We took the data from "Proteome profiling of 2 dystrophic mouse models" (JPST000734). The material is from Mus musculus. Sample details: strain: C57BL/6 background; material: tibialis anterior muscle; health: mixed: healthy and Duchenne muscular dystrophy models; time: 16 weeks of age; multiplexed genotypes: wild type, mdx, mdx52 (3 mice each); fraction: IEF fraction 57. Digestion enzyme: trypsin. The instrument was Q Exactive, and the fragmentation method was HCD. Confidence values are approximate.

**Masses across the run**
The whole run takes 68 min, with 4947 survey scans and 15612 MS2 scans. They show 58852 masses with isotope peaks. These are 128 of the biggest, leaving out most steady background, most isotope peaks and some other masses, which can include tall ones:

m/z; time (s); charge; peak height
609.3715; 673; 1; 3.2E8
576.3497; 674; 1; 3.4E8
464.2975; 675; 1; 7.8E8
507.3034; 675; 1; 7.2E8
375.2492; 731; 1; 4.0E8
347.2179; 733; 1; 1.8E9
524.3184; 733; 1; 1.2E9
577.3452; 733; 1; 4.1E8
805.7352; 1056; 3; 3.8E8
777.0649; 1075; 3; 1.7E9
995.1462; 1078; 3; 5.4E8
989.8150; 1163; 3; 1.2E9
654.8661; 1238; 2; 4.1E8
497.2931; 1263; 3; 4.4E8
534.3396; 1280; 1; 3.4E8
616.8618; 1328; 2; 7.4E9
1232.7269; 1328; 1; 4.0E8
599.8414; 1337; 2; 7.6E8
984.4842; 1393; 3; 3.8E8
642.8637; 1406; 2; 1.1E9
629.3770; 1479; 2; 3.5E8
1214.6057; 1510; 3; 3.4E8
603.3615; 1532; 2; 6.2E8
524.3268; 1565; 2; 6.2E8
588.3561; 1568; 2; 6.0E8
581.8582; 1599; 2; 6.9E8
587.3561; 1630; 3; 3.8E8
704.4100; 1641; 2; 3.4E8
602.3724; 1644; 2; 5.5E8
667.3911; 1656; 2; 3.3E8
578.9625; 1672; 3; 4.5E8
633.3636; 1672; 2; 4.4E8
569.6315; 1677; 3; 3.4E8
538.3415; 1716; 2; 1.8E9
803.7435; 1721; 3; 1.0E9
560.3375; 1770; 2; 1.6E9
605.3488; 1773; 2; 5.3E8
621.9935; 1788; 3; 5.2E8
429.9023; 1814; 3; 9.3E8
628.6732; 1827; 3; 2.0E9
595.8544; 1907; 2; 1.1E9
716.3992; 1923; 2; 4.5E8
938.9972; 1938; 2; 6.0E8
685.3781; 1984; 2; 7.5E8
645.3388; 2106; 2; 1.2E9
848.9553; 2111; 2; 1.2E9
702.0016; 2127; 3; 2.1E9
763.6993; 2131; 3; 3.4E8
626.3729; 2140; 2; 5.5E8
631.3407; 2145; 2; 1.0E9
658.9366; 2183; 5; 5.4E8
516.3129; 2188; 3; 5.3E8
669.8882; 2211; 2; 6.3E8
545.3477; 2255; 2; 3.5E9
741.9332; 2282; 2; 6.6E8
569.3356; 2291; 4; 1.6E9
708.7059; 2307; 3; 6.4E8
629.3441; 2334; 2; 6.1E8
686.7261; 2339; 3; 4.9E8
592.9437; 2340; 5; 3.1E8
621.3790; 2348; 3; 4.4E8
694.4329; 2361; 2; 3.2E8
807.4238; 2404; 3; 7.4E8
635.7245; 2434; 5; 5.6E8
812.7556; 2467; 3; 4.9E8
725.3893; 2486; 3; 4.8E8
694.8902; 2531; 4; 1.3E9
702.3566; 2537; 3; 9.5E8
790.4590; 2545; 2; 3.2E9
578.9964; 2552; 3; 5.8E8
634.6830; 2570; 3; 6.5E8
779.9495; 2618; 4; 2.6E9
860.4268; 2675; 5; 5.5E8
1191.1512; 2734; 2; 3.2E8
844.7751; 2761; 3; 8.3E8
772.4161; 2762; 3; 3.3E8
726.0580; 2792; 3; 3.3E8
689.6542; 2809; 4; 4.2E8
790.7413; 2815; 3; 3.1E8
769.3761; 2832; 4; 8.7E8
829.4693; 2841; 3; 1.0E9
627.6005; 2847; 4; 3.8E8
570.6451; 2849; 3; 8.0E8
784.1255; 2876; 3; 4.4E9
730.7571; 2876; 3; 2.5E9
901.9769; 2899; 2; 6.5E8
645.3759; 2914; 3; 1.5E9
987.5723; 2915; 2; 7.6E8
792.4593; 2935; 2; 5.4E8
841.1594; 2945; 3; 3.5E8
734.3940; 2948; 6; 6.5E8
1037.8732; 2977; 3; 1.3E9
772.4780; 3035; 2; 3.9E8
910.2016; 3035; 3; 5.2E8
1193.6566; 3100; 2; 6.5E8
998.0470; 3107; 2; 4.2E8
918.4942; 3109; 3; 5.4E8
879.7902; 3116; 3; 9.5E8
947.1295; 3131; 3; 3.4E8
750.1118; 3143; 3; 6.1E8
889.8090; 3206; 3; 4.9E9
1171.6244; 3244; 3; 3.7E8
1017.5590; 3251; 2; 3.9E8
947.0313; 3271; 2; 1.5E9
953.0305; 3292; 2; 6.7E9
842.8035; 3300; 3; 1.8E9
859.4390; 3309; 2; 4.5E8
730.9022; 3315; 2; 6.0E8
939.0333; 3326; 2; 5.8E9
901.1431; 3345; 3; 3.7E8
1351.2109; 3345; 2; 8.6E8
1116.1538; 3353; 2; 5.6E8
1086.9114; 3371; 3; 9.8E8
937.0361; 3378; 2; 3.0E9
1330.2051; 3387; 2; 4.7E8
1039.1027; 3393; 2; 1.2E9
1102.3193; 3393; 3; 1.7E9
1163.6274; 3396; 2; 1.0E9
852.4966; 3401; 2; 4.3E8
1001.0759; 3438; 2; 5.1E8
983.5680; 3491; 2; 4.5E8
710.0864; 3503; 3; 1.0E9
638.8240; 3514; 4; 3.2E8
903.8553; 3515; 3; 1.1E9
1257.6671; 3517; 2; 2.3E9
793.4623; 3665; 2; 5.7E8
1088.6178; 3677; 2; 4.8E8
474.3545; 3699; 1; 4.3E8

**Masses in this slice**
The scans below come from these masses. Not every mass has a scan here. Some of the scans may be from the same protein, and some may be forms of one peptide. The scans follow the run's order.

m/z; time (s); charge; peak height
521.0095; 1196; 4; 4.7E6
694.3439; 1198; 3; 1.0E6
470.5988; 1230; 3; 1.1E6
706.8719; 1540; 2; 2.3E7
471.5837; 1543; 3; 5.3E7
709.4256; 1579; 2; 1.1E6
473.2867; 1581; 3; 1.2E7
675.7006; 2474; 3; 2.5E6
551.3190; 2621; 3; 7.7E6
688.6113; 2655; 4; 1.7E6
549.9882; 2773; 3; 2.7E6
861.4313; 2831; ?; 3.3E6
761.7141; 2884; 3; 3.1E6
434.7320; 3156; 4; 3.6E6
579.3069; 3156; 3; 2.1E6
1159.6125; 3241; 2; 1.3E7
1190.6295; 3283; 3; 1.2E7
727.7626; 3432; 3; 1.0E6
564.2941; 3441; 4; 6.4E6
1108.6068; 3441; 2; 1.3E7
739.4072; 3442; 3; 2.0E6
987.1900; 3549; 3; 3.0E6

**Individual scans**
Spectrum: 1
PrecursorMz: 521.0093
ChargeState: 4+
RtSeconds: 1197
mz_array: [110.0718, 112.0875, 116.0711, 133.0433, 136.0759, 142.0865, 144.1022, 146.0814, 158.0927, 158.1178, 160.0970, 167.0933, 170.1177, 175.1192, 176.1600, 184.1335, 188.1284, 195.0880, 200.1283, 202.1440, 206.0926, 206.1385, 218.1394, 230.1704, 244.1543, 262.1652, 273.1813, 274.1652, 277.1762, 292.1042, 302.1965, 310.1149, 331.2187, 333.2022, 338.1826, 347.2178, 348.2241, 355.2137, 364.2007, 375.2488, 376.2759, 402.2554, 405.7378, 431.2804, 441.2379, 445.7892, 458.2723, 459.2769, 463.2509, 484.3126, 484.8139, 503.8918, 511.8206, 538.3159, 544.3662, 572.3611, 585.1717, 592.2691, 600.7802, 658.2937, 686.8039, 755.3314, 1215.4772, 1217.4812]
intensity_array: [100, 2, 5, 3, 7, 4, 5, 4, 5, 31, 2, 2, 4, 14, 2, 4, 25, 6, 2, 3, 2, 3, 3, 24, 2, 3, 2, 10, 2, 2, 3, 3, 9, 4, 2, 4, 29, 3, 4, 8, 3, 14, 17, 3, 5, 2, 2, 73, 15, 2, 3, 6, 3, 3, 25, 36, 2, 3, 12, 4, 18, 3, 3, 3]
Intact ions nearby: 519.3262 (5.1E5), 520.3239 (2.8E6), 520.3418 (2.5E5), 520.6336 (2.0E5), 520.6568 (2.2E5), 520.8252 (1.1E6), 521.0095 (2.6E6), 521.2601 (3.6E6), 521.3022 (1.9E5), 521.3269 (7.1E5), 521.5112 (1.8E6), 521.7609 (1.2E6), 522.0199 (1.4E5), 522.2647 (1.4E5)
Top candidate: [+229.1629]-TAGIHGDC[+57.0215]DDDK[+229.1629]YR [0.99]
Peaks accounted for: immonium H (110.0718), immonium R-NH3 (112.0875), immonium C(cam) (133.0433), immonium Y (136.0759), y1-NH3 (158.0927), int(HG-CO) (167.0933), y1 (175.1192), int(HG) (195.0880), cleaved tag (230.1704), int(HGD) (310.1149), b1 (331.2187), y2 (338.1826), y3^2+ (348.2241), b5^2+ (355.2137), b2 (402.2554), y4^2+ (405.7378), a3 (431.2804), b7^2+ (441.2379), b3 (459.2769), y5^2+ (463.2509), y10^3+ (503.8918), a4 (544.3662), b4 (572.3611), y7-NH3^2+ (592.2691), y7^2+ (600.7802), y8^2+ (658.2937), y9^2+ (686.8039), y10^2+ (755.3314)

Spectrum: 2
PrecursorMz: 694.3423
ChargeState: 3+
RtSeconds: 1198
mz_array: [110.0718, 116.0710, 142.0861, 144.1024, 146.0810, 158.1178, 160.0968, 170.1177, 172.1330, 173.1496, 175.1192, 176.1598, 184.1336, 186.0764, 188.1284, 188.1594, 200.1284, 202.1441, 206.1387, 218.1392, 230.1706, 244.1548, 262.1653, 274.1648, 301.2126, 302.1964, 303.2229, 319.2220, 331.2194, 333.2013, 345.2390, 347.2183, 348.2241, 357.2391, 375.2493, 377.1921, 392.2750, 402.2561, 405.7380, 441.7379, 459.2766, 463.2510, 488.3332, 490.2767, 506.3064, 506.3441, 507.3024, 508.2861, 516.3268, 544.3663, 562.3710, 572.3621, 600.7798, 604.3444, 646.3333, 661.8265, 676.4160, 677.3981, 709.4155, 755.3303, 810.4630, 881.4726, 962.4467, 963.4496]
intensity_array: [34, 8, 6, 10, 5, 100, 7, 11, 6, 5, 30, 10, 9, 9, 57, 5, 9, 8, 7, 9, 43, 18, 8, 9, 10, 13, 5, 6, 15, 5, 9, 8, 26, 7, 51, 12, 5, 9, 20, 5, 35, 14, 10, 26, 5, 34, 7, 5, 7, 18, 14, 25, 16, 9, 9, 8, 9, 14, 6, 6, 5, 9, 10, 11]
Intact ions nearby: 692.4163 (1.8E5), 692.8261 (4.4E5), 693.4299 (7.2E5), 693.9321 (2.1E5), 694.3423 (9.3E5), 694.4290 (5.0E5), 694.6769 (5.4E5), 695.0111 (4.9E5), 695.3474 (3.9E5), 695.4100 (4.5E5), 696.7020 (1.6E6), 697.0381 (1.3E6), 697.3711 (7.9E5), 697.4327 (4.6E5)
The same neutral mass as scan 1, at another charge and at about the same time. Shared peaks include scan 1's b3, b4, y1, y3^2+, y4^2+, y5^2+, y7^2+ and y10^2+.
Top candidate: [+229.1629]-TAGIHGDC[+57.0215]DDDK[+229.1629]YR [0.99]
Peaks accounted for: immonium H (110.0718), y1 (175.1192), cleaved tag (230.1706), a1 (303.2229), b1 (331.2194), y3^2+ (348.2241), b2 (402.2561), y4^2+ (405.7380), b3 (459.2766), y5^2+ (463.2510), a4 (544.3663), b4 (572.3621), y7^2+ (600.7798), b5 (709.4155), y10^2+ (755.3303), y4 (810.4630), b7 (881.4726)

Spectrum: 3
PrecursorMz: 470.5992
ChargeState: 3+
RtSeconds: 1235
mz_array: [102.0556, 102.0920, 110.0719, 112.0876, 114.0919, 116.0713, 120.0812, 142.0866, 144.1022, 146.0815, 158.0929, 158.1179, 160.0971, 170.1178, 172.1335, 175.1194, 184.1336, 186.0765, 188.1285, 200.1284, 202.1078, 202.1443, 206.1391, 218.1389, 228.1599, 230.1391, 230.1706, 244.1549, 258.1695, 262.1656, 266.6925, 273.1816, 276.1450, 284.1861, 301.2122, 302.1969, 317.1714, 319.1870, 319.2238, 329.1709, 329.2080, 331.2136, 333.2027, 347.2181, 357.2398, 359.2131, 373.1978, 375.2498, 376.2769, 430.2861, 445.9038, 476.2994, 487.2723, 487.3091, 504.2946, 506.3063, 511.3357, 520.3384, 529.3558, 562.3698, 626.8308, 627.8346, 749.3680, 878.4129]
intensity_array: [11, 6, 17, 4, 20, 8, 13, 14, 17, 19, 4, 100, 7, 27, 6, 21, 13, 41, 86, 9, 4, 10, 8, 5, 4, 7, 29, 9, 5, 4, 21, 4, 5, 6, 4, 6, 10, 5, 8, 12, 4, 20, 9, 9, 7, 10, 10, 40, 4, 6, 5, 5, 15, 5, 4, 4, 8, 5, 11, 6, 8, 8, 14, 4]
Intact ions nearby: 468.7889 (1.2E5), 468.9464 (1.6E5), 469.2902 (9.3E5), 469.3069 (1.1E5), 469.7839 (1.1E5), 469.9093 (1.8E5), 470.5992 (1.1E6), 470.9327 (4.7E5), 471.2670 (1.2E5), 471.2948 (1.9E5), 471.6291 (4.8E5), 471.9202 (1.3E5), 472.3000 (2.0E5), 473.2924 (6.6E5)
Top candidate: [+229.1629]-EQFDEK[+229.1629]R [0.90]
Peaks accounted for: immonium E (102.0556), immonium R-NH3 (112.0876), immonium F (120.0812), y1-NH3 (158.0929), y1 (175.1194), cleaved tag (230.1706), y2^2+ (266.6925), y3^2+ (331.2136), b1 (359.2131), b2 (487.2723), b4 (749.3680), b5 (878.4129)

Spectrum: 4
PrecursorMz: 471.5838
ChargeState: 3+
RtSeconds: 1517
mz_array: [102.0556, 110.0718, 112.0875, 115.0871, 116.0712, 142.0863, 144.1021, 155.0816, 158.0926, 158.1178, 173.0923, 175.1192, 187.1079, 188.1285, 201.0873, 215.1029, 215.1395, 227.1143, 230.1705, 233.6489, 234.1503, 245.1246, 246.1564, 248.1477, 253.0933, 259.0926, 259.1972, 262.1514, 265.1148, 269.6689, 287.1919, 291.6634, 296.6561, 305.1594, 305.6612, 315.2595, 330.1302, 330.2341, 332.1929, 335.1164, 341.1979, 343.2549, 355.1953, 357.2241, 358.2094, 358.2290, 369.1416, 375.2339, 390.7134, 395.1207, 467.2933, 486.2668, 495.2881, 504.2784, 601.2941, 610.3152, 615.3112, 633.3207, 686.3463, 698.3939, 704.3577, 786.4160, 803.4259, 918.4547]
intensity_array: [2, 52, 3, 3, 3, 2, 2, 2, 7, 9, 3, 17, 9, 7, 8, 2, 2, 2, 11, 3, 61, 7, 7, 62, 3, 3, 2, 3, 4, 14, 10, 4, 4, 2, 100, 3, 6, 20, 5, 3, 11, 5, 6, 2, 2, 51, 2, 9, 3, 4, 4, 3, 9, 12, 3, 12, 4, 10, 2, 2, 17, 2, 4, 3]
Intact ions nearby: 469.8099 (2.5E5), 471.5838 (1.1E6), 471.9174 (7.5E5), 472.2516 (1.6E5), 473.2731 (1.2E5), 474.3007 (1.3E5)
Top candidate: [+229.1629]-GAHDVAEELSR [0.99]
Peaks accounted for: immonium E (102.0556), immonium H (110.0718), immonium R-NH3 (112.0875), y1-NH3 (158.0926), int(AE-CO) (173.0923), y1 (175.1192), int(DV-CO) (187.1079), int(AE) (201.0873), int(DV) (215.1029), cleaved tag (230.1705), y2-NH3 (245.1246), b3^2+ (248.1477), int(HD) (253.0933), int(EE) (259.0926), a1 (259.1972), y2 (262.1514), b1 (287.1919), b4-H2O^2+ (296.6561), b4^2+ (305.6612), int(AEE) (330.1302), a2 (330.2341), b5^2+ (355.1953), y3-H2O (357.2241), y3-NH3 (358.2094), b2 (358.2290), y3 (375.2339), b6^2+ (390.7134), a3 (467.2933), y4-H2O (486.2668), b3 (495.2881), y4 (504.2784), b4 (610.3152), y5-H2O (615.3112), y5 (633.3207), y6-H2O (686.3463), y6 (704.3577), y7 (803.4259), y8 (918.4547)

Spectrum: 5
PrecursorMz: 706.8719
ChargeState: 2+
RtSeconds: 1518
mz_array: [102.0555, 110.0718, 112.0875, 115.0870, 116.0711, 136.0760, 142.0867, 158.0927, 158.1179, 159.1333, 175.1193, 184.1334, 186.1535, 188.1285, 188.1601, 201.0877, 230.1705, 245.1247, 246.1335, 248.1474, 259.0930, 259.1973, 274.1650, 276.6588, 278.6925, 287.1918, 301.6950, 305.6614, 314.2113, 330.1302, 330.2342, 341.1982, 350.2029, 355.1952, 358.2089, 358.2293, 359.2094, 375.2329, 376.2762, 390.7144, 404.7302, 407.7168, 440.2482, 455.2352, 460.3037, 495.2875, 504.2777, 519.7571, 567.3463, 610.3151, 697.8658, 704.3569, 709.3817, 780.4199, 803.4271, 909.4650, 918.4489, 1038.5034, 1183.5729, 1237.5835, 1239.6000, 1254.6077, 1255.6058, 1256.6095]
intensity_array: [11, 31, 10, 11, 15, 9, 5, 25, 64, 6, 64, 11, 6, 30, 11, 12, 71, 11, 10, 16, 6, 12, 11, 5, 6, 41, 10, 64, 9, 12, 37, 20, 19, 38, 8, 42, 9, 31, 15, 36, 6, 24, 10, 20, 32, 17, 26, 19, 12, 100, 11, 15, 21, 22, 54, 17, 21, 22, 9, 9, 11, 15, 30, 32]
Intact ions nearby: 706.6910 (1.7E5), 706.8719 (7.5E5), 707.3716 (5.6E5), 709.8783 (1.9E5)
The same neutral mass as scan 4, at another charge and at about the same time. Recurring here: that scan's b5^2+, b6^2+, y1, y3, y4, y6, y7 and y8.
Top candidate: [+229.1629]-GAHDVAEELSR [0.99]
Peaks accounted for: immonium E (102.0555), immonium H (110.0718), immonium R-NH3 (112.0875), y1-NH3 (158.0927), y1 (175.1193), int(AE) (201.0877), cleaved tag (230.1705), y2-NH3 (245.1247), int(EE) (259.0930), a1 (259.1973), b1 (287.1918), int(AEE) (330.1302), a2 (330.2342), b5^2+ (355.1952), y3-NH3 (358.2089), b2 (358.2293), y3 (375.2329), b6^2+ (390.7144), b7^2+ (455.2352), b3 (495.2875), y4 (504.2777), b8^2+ (519.7571), b4 (610.3151), p-H2O^2+ (697.8658), y6 (704.3569), b5 (709.3817), b6 (780.4199), y7 (803.4271), b7 (909.4650), y8 (918.4489), b8 (1038.5034)

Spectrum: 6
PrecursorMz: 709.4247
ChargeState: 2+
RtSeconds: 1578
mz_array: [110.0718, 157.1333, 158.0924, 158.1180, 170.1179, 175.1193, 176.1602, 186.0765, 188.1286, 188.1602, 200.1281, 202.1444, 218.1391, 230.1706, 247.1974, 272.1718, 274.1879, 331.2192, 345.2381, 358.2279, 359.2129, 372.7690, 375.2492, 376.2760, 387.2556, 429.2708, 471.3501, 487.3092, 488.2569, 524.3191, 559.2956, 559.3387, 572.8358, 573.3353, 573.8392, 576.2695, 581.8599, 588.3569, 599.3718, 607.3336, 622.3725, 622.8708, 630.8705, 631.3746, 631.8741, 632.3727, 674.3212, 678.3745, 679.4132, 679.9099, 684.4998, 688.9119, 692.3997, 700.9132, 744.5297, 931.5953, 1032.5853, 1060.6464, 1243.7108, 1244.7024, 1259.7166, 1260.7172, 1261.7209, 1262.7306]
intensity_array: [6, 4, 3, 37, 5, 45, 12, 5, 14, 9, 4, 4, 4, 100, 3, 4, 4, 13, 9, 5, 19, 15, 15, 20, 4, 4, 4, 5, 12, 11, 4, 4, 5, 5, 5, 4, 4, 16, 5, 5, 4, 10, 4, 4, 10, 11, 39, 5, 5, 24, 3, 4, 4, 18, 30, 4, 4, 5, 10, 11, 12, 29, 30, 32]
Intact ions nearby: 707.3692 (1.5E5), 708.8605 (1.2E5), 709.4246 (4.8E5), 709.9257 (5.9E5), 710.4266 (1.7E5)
Top candidate: [+229.1629]-EEADK[+229.1629]LVR [0.98]
Peaks accounted for: y1-NH3 (158.0924), y1 (175.1193), cleaved tag (230.1706), y2 (274.1879), a1 (331.2192), b1 (359.2129), y4^2+ (372.7690), b2 (488.2569), b3 (559.2956), b6^2+ (572.8358), b6^2+ isotope (573.3353), b6^2+ 2nd isotope (573.8392), b7^2+ (622.3725), b4 (674.3212), p-NH3^2+ (700.9132), y4 (744.5297)

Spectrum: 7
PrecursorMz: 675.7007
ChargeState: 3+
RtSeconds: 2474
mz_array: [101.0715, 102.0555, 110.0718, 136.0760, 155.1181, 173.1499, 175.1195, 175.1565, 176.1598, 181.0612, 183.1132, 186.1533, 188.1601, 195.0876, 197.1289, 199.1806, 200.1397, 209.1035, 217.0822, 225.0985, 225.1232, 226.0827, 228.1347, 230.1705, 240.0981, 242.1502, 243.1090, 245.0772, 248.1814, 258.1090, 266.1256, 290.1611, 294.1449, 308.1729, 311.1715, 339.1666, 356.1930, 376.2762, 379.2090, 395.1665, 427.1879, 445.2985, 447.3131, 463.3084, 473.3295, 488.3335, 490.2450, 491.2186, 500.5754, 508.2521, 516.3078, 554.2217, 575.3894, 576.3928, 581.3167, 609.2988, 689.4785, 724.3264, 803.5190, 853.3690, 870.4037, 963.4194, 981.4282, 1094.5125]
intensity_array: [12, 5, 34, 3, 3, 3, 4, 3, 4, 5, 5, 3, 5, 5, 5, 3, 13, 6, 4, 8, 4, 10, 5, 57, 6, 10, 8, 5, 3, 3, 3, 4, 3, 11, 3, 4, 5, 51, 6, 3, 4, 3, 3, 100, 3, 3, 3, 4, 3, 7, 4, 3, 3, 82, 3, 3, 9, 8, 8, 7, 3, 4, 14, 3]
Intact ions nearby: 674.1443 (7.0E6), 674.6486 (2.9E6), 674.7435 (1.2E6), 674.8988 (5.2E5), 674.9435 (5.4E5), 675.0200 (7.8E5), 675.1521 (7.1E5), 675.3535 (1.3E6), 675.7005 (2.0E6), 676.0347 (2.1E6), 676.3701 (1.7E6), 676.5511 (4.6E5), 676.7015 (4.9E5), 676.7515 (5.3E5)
Top candidate: LGHAETDEQLQNIISK[+229.1629] [0.99]
Peaks accounted for: immonium Q (101.0715), immonium E (102.0555), immonium H (110.0718), int(GH) (195.0876), int(NI-CO) (200.1397), int(HA) (209.1035), int(TD) (217.0822), int(NI) (228.1347), cleaved tag (230.1705), int(EQ-H2O) (240.0981), int(QL) (242.1502), int(QN) (243.1090), int(DE) (245.0772), int(EQ) (258.1090), int(GHA) (266.1256), b3-H2O (290.1611), b3 (308.1729), int(LQN) (356.1930), y1 (376.2762), b4 (379.2090), int(GHAE) (395.1665), b8^2+ (427.1879), y2-H2O (445.2985), y2 (463.3084), b5-H2O (490.2450), b9^2+ (491.2186), b5 (508.2521), y3 (576.3928), b6 (609.2988), y4 (689.4785), b7 (724.3264), y5 (803.5190), b8 (853.3690), b9-H2O (963.4194), b9 (981.4282), b10 (1094.5125)

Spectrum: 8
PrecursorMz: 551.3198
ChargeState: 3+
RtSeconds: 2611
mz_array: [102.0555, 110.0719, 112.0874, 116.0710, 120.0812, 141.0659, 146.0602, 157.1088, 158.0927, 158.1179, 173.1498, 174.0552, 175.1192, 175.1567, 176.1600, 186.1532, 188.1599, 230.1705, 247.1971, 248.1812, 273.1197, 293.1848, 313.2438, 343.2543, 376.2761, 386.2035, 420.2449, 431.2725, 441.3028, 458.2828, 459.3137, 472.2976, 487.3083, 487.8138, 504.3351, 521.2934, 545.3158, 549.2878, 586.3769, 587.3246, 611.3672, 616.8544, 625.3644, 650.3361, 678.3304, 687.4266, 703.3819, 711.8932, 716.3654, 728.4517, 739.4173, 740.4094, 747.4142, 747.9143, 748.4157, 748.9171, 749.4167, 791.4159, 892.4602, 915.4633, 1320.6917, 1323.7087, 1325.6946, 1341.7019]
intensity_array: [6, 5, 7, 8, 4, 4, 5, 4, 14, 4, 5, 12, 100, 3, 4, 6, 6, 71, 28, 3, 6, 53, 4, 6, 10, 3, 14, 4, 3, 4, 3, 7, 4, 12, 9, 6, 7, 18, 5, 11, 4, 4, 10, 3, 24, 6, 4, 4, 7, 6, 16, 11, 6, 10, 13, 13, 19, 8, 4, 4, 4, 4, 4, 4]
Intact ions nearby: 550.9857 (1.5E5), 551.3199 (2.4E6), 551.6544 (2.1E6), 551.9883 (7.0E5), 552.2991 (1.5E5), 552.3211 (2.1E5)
Top candidate: [+229.1629]-W[+3.9949]EELTK[+229.1629]LDR [0.90]
Peaks accounted for: immonium E (102.0555), immonium R-NH3 (112.0874), y1-H2O (157.1088), y1-NH3 (158.0927), y1 (175.1192), cleaved tag (230.1705), y2-NH3 (273.1197), y3-NH3 (386.2035), b1 (420.2449), y5^2+ (431.2725), y6^2+ (487.8138), a2 (521.2934), p-H2O^3+ (545.3158), b2 (549.2878), int(K[+229.1629]LD) (586.3769), y8^2+ (616.8544), b6^2+ (625.3644), a3 (650.3361), b3 (678.3304), int(TK[+229.1629]LD) (687.4266), b8^2+ (739.4173), b4 (791.4159), b5 (892.4602)

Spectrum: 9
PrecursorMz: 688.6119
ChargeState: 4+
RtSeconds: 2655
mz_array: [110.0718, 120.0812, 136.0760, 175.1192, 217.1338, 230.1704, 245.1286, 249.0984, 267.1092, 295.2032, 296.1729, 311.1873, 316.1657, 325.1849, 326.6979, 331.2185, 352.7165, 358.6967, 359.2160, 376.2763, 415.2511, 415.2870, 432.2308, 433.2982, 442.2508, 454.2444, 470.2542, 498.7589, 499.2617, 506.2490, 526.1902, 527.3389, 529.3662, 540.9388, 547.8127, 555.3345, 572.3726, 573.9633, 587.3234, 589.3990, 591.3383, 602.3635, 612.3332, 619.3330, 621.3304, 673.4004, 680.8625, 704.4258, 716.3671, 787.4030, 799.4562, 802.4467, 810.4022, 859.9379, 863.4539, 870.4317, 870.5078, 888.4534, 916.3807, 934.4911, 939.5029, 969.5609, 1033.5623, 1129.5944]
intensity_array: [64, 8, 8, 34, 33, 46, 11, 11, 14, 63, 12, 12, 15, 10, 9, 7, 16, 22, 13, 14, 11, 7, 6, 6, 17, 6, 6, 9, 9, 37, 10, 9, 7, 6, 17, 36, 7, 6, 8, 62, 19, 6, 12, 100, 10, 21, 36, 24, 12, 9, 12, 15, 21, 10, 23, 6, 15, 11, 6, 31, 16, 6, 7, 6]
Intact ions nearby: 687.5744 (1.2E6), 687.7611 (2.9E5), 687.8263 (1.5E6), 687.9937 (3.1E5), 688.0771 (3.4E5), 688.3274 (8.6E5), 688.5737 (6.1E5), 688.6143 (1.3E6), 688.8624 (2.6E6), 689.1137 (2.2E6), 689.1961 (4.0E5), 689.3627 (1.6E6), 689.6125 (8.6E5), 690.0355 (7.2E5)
Top candidate: [+229.1629]-EM[+15.9949]IPFAVVGSDHEYQVN[+0.9840]GK[+229.1629]R [0.99]
Peaks accounted for: immonium H (110.0718), immonium F (120.0812), immonium Y (136.0760), y1 (175.1192), int(PF-CO) (217.1338), cleaved tag (230.1704), int(PF) (245.1286), int(HE-H2O) (249.0984), int(HE) (267.1092), y3^2+ (295.2032), y6^3+ (311.1873), int(PFA) (316.1657), a1 (331.2185), y4^2+ (352.7165), b1 (359.2160), int(GK[+229.1629]) (415.2870), b2-CH4SO (442.2508), y9^3+ (454.2444), b2 (506.2490), y7^2+ (547.8127), b3-CH4SO (555.3345), y3-NH3 (572.3726), y3 (589.3990), a3 (591.3383), y8^2+ (612.3332), b3 (619.3330), y9^2+ (680.8625), y4 (704.4258), b5-CH4SO (799.4562), y12^2+ (810.4022), y13^2+ (859.9379), b5 (863.4539), b6 (934.4911), b7-CH4SO (969.5609), b7 (1033.5623)

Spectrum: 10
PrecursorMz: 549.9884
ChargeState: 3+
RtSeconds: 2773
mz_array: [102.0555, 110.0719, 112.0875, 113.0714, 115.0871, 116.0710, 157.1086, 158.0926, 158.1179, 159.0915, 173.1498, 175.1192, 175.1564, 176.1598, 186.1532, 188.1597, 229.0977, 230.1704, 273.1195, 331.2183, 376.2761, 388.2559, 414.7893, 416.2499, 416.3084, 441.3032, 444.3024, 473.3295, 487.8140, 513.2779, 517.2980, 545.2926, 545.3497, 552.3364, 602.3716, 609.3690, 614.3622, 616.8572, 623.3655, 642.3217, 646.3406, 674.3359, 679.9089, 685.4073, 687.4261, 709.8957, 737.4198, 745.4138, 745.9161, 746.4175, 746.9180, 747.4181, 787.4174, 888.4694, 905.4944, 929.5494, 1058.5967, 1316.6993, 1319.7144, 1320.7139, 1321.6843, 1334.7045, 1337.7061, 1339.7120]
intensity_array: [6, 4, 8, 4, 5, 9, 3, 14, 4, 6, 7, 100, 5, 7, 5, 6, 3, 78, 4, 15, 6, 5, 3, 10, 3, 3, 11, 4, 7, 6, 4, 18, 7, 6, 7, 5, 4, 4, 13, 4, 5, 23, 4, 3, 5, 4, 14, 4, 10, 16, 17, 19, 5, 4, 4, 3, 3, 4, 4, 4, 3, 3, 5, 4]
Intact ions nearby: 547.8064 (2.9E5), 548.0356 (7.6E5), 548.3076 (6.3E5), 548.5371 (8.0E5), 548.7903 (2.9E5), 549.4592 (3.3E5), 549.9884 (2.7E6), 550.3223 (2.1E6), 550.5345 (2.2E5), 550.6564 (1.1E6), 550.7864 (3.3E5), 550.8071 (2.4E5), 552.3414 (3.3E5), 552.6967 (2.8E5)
Relative to scan 8, the neutral mass is about 3.99 Da lighter. The peaks in common include that scan's y1, y6^2+ and y8^2+. Shifted by that mass: that scan's b1 to 416.2499, b2 to 545.2926, b3 to 674.3359, b4 to 787.4174, b5 to 888.4694.
Top candidate: [+229.1629]-WEELTK[+229.1629]LDR [0.99]
Peaks accounted for: immonium E (102.0555), immonium R-NH3 (112.0875), y1-H2O (157.1086), y1-NH3 (158.0926), immonium W (159.0915), y1 (175.1192), cleaved tag (230.1704), y2-NH3 (273.1195), a1 (388.2559), b1 (416.2499), y6^2+ (487.8140), a2 (517.2980), b2 (545.2926), y7^2+ (552.3364), b6-H2O^2+ (614.3622), y8^2+ (616.8572), b6^2+ (623.3655), a3 (646.3406), b3 (674.3359), b7^2+ (679.9089), int(TK[+229.1629]LD) (687.4261), b8^2+ (737.4198), b4 (787.4174), b5 (888.4694)

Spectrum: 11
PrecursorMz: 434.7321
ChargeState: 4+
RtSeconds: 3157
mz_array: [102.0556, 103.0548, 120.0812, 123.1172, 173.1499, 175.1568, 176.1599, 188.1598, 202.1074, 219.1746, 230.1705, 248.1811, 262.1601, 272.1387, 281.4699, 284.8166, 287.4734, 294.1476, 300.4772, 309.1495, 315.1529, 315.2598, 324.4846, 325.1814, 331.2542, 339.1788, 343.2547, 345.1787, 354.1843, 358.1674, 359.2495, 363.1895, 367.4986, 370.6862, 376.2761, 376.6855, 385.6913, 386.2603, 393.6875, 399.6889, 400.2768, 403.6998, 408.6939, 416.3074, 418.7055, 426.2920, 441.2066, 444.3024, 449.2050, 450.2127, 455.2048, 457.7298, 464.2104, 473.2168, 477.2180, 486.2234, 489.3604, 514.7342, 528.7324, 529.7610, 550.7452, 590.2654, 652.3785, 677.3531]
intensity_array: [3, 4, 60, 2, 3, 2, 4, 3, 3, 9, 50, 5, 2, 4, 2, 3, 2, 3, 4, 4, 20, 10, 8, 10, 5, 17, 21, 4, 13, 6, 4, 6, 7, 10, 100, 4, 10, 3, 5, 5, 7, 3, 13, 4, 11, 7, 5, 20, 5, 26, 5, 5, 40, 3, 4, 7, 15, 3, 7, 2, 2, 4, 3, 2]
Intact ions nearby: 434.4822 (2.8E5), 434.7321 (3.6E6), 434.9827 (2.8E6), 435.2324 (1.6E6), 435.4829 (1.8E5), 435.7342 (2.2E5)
Top candidate: [+229.1629]-LTLSC[+57.0215]EEFIK[+229.1629] plus a calcium ion in place of two protons (+37.947 Da), site not determined [0.90]
Peaks accounted for: immonium E (102.0556), immonium F (120.0812), cleaved tag (230.1705), a1 (315.2598), b1 (343.2547), y1-NH3 (359.2495), y1 (376.2761), a2 (416.3074), b2-H2O (426.2920), b2 (444.3024), y5-H2O^2+ (457.7298), y2 (489.3604), y7^2+ (590.2654)

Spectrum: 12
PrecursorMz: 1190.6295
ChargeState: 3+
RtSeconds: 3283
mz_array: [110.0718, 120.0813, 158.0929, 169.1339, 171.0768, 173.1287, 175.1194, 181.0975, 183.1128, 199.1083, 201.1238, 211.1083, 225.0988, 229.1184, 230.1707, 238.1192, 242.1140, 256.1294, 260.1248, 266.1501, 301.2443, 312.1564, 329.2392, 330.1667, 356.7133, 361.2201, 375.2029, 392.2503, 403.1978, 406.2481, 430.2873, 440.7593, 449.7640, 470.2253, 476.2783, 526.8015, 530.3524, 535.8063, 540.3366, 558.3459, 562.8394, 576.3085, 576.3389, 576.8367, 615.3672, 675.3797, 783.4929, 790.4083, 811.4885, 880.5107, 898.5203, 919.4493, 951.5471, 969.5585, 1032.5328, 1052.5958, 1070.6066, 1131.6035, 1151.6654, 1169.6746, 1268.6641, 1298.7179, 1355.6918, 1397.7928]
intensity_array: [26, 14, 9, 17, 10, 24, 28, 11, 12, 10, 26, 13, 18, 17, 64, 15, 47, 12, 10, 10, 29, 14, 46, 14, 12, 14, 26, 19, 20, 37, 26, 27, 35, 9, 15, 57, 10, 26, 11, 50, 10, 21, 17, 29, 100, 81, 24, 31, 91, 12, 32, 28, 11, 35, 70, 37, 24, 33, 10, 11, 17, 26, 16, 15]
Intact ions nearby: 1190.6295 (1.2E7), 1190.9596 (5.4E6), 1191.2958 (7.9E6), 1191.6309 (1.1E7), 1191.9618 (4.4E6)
Top candidate: [+229.1629]-VTQGPVSATVEVTSPTGFVQSHVLEDVSQSVR [0.99]
Peaks accounted for: immonium H (110.0718), immonium F (120.0813), y1-NH3 (158.0929), int(TV-CO) (173.1287), y1 (175.1194), int(PT-H2O) (181.0975), int(TV-H2O) (183.1128), int(PT) (199.1083), int(TV) (201.1238), int(VE-H2O) (211.1083), int(SH) (225.0988), int(VE) (229.1184), cleaved tag (230.1707), int(PTG-H2O) (238.1192), int(SAT-H2O) (242.1140), int(PTG) (256.1294), int(SAT) (260.1248), a1 (301.2443), int(TVE-H2O) (312.1564), b1 (329.2392), int(TVE) (330.1667), y3 (361.2201), int(FVQ) (375.2029), int(PTGF) (403.1978), b2 (430.2873), a3 (530.3524), b3-H2O (540.3366), b3 (558.3459), y5 (576.3085), b4 (615.3672), y6 (675.3797), a6 (783.4929), y7 (790.4083), b6 (811.4885), b7-H2O (880.5107), b7 (898.5203), y8 (919.4493), b8-H2O (951.5471), b8 (969.5585), y9 (1032.5328), b9-H2O (1052.5958), b9 (1070.6066), y10 (1131.6035), b10-H2O (1151.6654), b10 (1169.6746), y11 (1268.6641), b11 (1298.7179), y12 (1355.6918), b12 (1397.7928)

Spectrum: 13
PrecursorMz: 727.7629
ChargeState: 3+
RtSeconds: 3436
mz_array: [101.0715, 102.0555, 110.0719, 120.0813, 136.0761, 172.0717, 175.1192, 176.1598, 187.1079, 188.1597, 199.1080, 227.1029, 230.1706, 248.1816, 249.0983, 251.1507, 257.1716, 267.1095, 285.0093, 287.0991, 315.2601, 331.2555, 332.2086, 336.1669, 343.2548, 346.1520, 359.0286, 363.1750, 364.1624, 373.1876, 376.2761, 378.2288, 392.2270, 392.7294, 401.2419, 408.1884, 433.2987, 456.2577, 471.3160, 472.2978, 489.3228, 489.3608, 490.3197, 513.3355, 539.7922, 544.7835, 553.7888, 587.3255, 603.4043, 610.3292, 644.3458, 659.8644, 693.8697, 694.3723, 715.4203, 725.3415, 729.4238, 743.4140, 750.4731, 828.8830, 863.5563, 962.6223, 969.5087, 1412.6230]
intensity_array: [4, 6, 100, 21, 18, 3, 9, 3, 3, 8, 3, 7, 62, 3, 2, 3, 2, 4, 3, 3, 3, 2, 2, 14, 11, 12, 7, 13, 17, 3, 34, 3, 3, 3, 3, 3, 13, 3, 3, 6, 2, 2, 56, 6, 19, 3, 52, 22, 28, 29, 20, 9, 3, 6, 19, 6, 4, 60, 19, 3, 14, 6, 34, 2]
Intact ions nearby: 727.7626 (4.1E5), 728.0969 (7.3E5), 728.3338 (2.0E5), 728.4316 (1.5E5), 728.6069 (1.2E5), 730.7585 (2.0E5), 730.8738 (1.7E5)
Top candidate: [+229.1629]-IEDGVPQ[+0.9840]HLVLFLGGK[+229.1629] [0.95]
Peaks accounted for: immonium E (102.0555), immonium H (110.0719), immonium F (120.0813), int(PQ[+0.9840]-CO) (199.1080), int(PQ[+0.9840]) (227.1029), cleaved tag (230.1706), int(HL) (251.1507), int(Q[+0.9840]H) (267.1095), a1 (315.2601), b1 (343.2548), int(PQ[+0.9840]H) (364.1624), y1 (376.2761), y2 (433.2987), b2 (472.2978), y3 (490.3197), b8-H2O^2+ (544.7835), b8^2+ (553.7888), b3 (587.3255), y4 (603.4043), b9^2+ (610.3292), b4 (644.3458), b10^2+ (659.8644), a5 (715.4203), b5 (743.4140), y5 (750.4731), y6 (863.5563), y7 (962.6223), b7 (969.5087)

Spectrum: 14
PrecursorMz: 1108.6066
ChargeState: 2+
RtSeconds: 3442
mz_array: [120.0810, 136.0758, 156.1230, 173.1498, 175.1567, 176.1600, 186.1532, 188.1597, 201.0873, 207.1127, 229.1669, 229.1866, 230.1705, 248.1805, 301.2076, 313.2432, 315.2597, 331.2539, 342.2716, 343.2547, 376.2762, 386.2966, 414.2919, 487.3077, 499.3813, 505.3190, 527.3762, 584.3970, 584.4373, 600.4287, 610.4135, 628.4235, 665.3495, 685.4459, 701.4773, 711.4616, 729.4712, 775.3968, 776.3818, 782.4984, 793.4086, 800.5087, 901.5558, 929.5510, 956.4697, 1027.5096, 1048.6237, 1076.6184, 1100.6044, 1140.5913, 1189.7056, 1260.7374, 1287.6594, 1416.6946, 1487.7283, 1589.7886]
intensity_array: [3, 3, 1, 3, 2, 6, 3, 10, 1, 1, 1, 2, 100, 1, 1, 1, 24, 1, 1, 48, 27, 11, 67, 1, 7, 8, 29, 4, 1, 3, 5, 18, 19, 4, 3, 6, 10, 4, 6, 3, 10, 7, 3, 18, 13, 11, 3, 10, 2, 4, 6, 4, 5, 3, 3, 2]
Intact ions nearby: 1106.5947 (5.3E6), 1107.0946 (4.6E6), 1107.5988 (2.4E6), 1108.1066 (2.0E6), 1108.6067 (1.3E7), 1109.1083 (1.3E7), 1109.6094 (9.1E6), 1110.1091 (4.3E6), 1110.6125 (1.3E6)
Top candidate: [+229.1629]-LALTTAEFLAYQC[+57.0215]EK[+229.1629] [0.99]
Peaks accounted for: immonium F (120.0810), immonium Y (136.0758), int(AE) (201.0873), cleaved tag (230.1705), a1 (315.2597), b1 (343.2547), y1 (376.2762), a2 (386.2966), b2 (414.2919), y2-H2O (487.3077), a3 (499.3813), y2 (505.3190), b3 (527.3762), a4 (600.4287), b4-H2O (610.4135), b4 (628.4235), y3 (665.3495), a5 (701.4773), b5-H2O (711.4616), b5 (729.4712), y4-H2O (775.3968), y4-NH3 (776.3818), b6-H2O (782.4984), y4 (793.4086), b6 (800.5087), a7 (901.5558), b7 (929.5510), y5 (956.4697), y6 (1027.5096), a8 (1048.6237), b8 (1076.6184), y7 (1140.5913), b9 (1189.7056), b10 (1260.7374), y8 (1287.6594), y9 (1416.6946), y10 (1487.7283)

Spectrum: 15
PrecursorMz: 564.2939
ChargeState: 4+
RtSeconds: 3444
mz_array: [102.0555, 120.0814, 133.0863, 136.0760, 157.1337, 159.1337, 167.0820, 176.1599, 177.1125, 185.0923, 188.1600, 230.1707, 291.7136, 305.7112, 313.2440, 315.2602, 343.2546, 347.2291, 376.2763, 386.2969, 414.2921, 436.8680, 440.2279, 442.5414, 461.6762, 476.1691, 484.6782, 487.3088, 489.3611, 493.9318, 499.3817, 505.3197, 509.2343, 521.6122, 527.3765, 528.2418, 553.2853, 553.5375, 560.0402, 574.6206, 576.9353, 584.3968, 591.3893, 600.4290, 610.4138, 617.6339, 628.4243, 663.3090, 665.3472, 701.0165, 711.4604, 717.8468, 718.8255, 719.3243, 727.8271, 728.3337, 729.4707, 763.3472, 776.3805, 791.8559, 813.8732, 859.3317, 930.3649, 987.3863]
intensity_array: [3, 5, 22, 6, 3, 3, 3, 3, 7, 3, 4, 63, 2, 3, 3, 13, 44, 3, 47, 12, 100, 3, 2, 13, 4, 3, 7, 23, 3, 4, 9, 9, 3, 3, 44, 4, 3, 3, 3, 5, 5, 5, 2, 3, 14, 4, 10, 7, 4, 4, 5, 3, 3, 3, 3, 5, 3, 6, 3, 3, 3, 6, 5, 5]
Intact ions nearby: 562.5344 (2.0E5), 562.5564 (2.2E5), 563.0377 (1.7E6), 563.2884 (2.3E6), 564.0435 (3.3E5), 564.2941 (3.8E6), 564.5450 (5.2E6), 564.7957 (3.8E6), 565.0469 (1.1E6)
Top candidate: not identified

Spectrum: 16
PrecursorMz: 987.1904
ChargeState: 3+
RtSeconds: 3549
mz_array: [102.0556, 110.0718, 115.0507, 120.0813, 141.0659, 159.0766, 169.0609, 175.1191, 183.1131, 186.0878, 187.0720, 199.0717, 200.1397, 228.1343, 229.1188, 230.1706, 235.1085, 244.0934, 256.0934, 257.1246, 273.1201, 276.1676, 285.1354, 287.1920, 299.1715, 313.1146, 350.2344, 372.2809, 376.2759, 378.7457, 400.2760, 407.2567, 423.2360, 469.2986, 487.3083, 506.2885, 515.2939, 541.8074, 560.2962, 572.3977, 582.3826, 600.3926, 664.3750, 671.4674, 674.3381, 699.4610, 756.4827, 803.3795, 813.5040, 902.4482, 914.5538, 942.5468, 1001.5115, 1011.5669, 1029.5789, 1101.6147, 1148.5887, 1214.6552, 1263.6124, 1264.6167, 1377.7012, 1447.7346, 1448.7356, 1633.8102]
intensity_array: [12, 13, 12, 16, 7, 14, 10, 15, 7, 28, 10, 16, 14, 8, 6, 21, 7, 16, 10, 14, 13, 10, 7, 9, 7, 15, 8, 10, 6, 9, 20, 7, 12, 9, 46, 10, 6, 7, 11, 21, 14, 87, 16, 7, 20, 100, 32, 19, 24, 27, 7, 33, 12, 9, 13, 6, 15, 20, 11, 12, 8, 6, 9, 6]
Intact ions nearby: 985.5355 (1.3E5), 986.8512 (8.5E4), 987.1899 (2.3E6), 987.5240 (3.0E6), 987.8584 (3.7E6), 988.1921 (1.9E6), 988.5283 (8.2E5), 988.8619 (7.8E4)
Top candidate: [+229.1629]-GLSLVGGESANIGQALDFVVENHFTR [0.99]
Peaks accounted for: immonium E (102.0556), immonium H (110.0718), int(GG) (115.0507), immonium F (120.0813), int(SA-H2O) (141.0659), int(SA) (159.0766), int(GE-H2O) (169.0609), y1 (175.1191), int(AN) (186.0878), int(GE) (187.0720), int(NI-CO) (200.1397), int(NI) (228.1343), int(LD) (229.1188), cleaved tag (230.1706), int(EN) (244.0934), int(GQA) (257.1246), int(SAN) (273.1201), y2 (276.1676), int(HF) (285.1354), b1 (287.1920), int(ANI) (299.1715), a2 (372.2809), b2 (400.2760), y3 (423.2360), b3-H2O (469.2986), b3 (487.3083), y4 (560.2962), a4 (572.3977), b4-H2O (582.3826), b4 (600.3926), a5 (671.4674), y5 (674.3381), b5 (699.4610), b6 (756.4827), y6 (803.3795), b7 (813.5040), y7 (902.4482), a8 (914.5538), b8 (942.5468), y8 (1001.5115), b9-H2O (1011.5669), b9 (1029.5789), y9 (1148.5887), b11 (1214.6552), y10 (1263.6124), y10 isotope (1264.6167), y12 (1447.7346), y12 isotope (1448.7356)

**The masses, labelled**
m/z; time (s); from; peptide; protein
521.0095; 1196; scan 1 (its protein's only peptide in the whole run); [+229.1629]-TAGIHGDC[+57.0215]DDDK[+229.1629]YR; Zfpl1 (rests on one peptide)
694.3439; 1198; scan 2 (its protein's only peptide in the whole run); [+229.1629]-TAGIHGDC[+57.0215]DDDK[+229.1629]YR; Zfpl1 (rests on one peptide)
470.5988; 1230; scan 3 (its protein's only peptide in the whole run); [+229.1629]-EQFDEK[+229.1629]R; Parn (rests on one peptide)
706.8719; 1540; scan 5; [+229.1629]-GAHDVAEELSR; Txlnb
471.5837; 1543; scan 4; [+229.1629]-GAHDVAEELSR; Txlnb
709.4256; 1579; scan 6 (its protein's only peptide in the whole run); [+229.1629]-EEADK[+229.1629]LVR; Hnrnpul1 (rests on one peptide)
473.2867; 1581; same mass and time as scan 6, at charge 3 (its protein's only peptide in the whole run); [+229.1629]-EEADK[+229.1629]LVR; Hnrnpul1 (rests on one peptide)
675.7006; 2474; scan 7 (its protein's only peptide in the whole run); LGHAETDEQLQNIISK[+229.1629]; Ecpas (rests on one peptide)
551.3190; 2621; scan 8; [+229.1629]-W[+3.9949]EELTK[+229.1629]LDR; Synm
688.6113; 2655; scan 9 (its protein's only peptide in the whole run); [+229.1629]-EM[+15.9949]IPFAVVGSDHEYQVN[+0.9840]GK[+229.1629]R; Septin9 (rests on one peptide)
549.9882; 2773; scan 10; [+229.1629]-WEELTK[+229.1629]LDR; Synm
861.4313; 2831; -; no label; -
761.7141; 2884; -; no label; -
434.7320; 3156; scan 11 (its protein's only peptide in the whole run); [+229.1629]-LTLSC[+57.0215]EEFIK[+229.1629] and a calcium ion in place of two protons (+37.947 Da), position not fixed by the fragments; Ethe1 (rests on one peptide)
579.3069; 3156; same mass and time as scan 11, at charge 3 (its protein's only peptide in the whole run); [+229.1629]-LTLSC[+57.0215]EEFIK[+229.1629] with a calcium ion in place of two protons (+37.947 Da) (unlocalised); Ethe1 (rests on one peptide)
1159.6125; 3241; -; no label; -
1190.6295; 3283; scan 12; [+229.1629]-VTQGPVSATVEVTSPTGFVQSHVLEDVSQSVR; Synm
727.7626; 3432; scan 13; [+229.1629]-IEDGVPQ[+0.9840]HLVLFLGGK[+229.1629]; Col6a3
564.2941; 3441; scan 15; no label; -
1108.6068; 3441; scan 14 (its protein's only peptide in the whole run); [+229.1629]-LALTTAEFLAYQC[+57.0215]EK[+229.1629]; Atp6v1b1 (or a close relative) (rests on one peptide)
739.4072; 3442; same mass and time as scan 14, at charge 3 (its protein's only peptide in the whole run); [+229.1629]-LALTTAEFLAYQC[+57.0215]EK[+229.1629]; Atp6v1b1 (or a close relative) (rests on one peptide)
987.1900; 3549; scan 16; [+229.1629]-GLSLVGGESANIGQALDFVVENHFTR; Col6a3

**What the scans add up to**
- Scans 8, 10 and 12: 2 peptides of Synemin (Synm, Q70IV5). These scans cover residues 540-548 and 1094-1125 of its 1561 residues.
- Scans 13 and 16: 2 peptides of Collagen alpha-3(VI) chain (Col6a3, E9PWQ3). These scans cover residues 310-335 and 1533-1548 of its 3284 residues.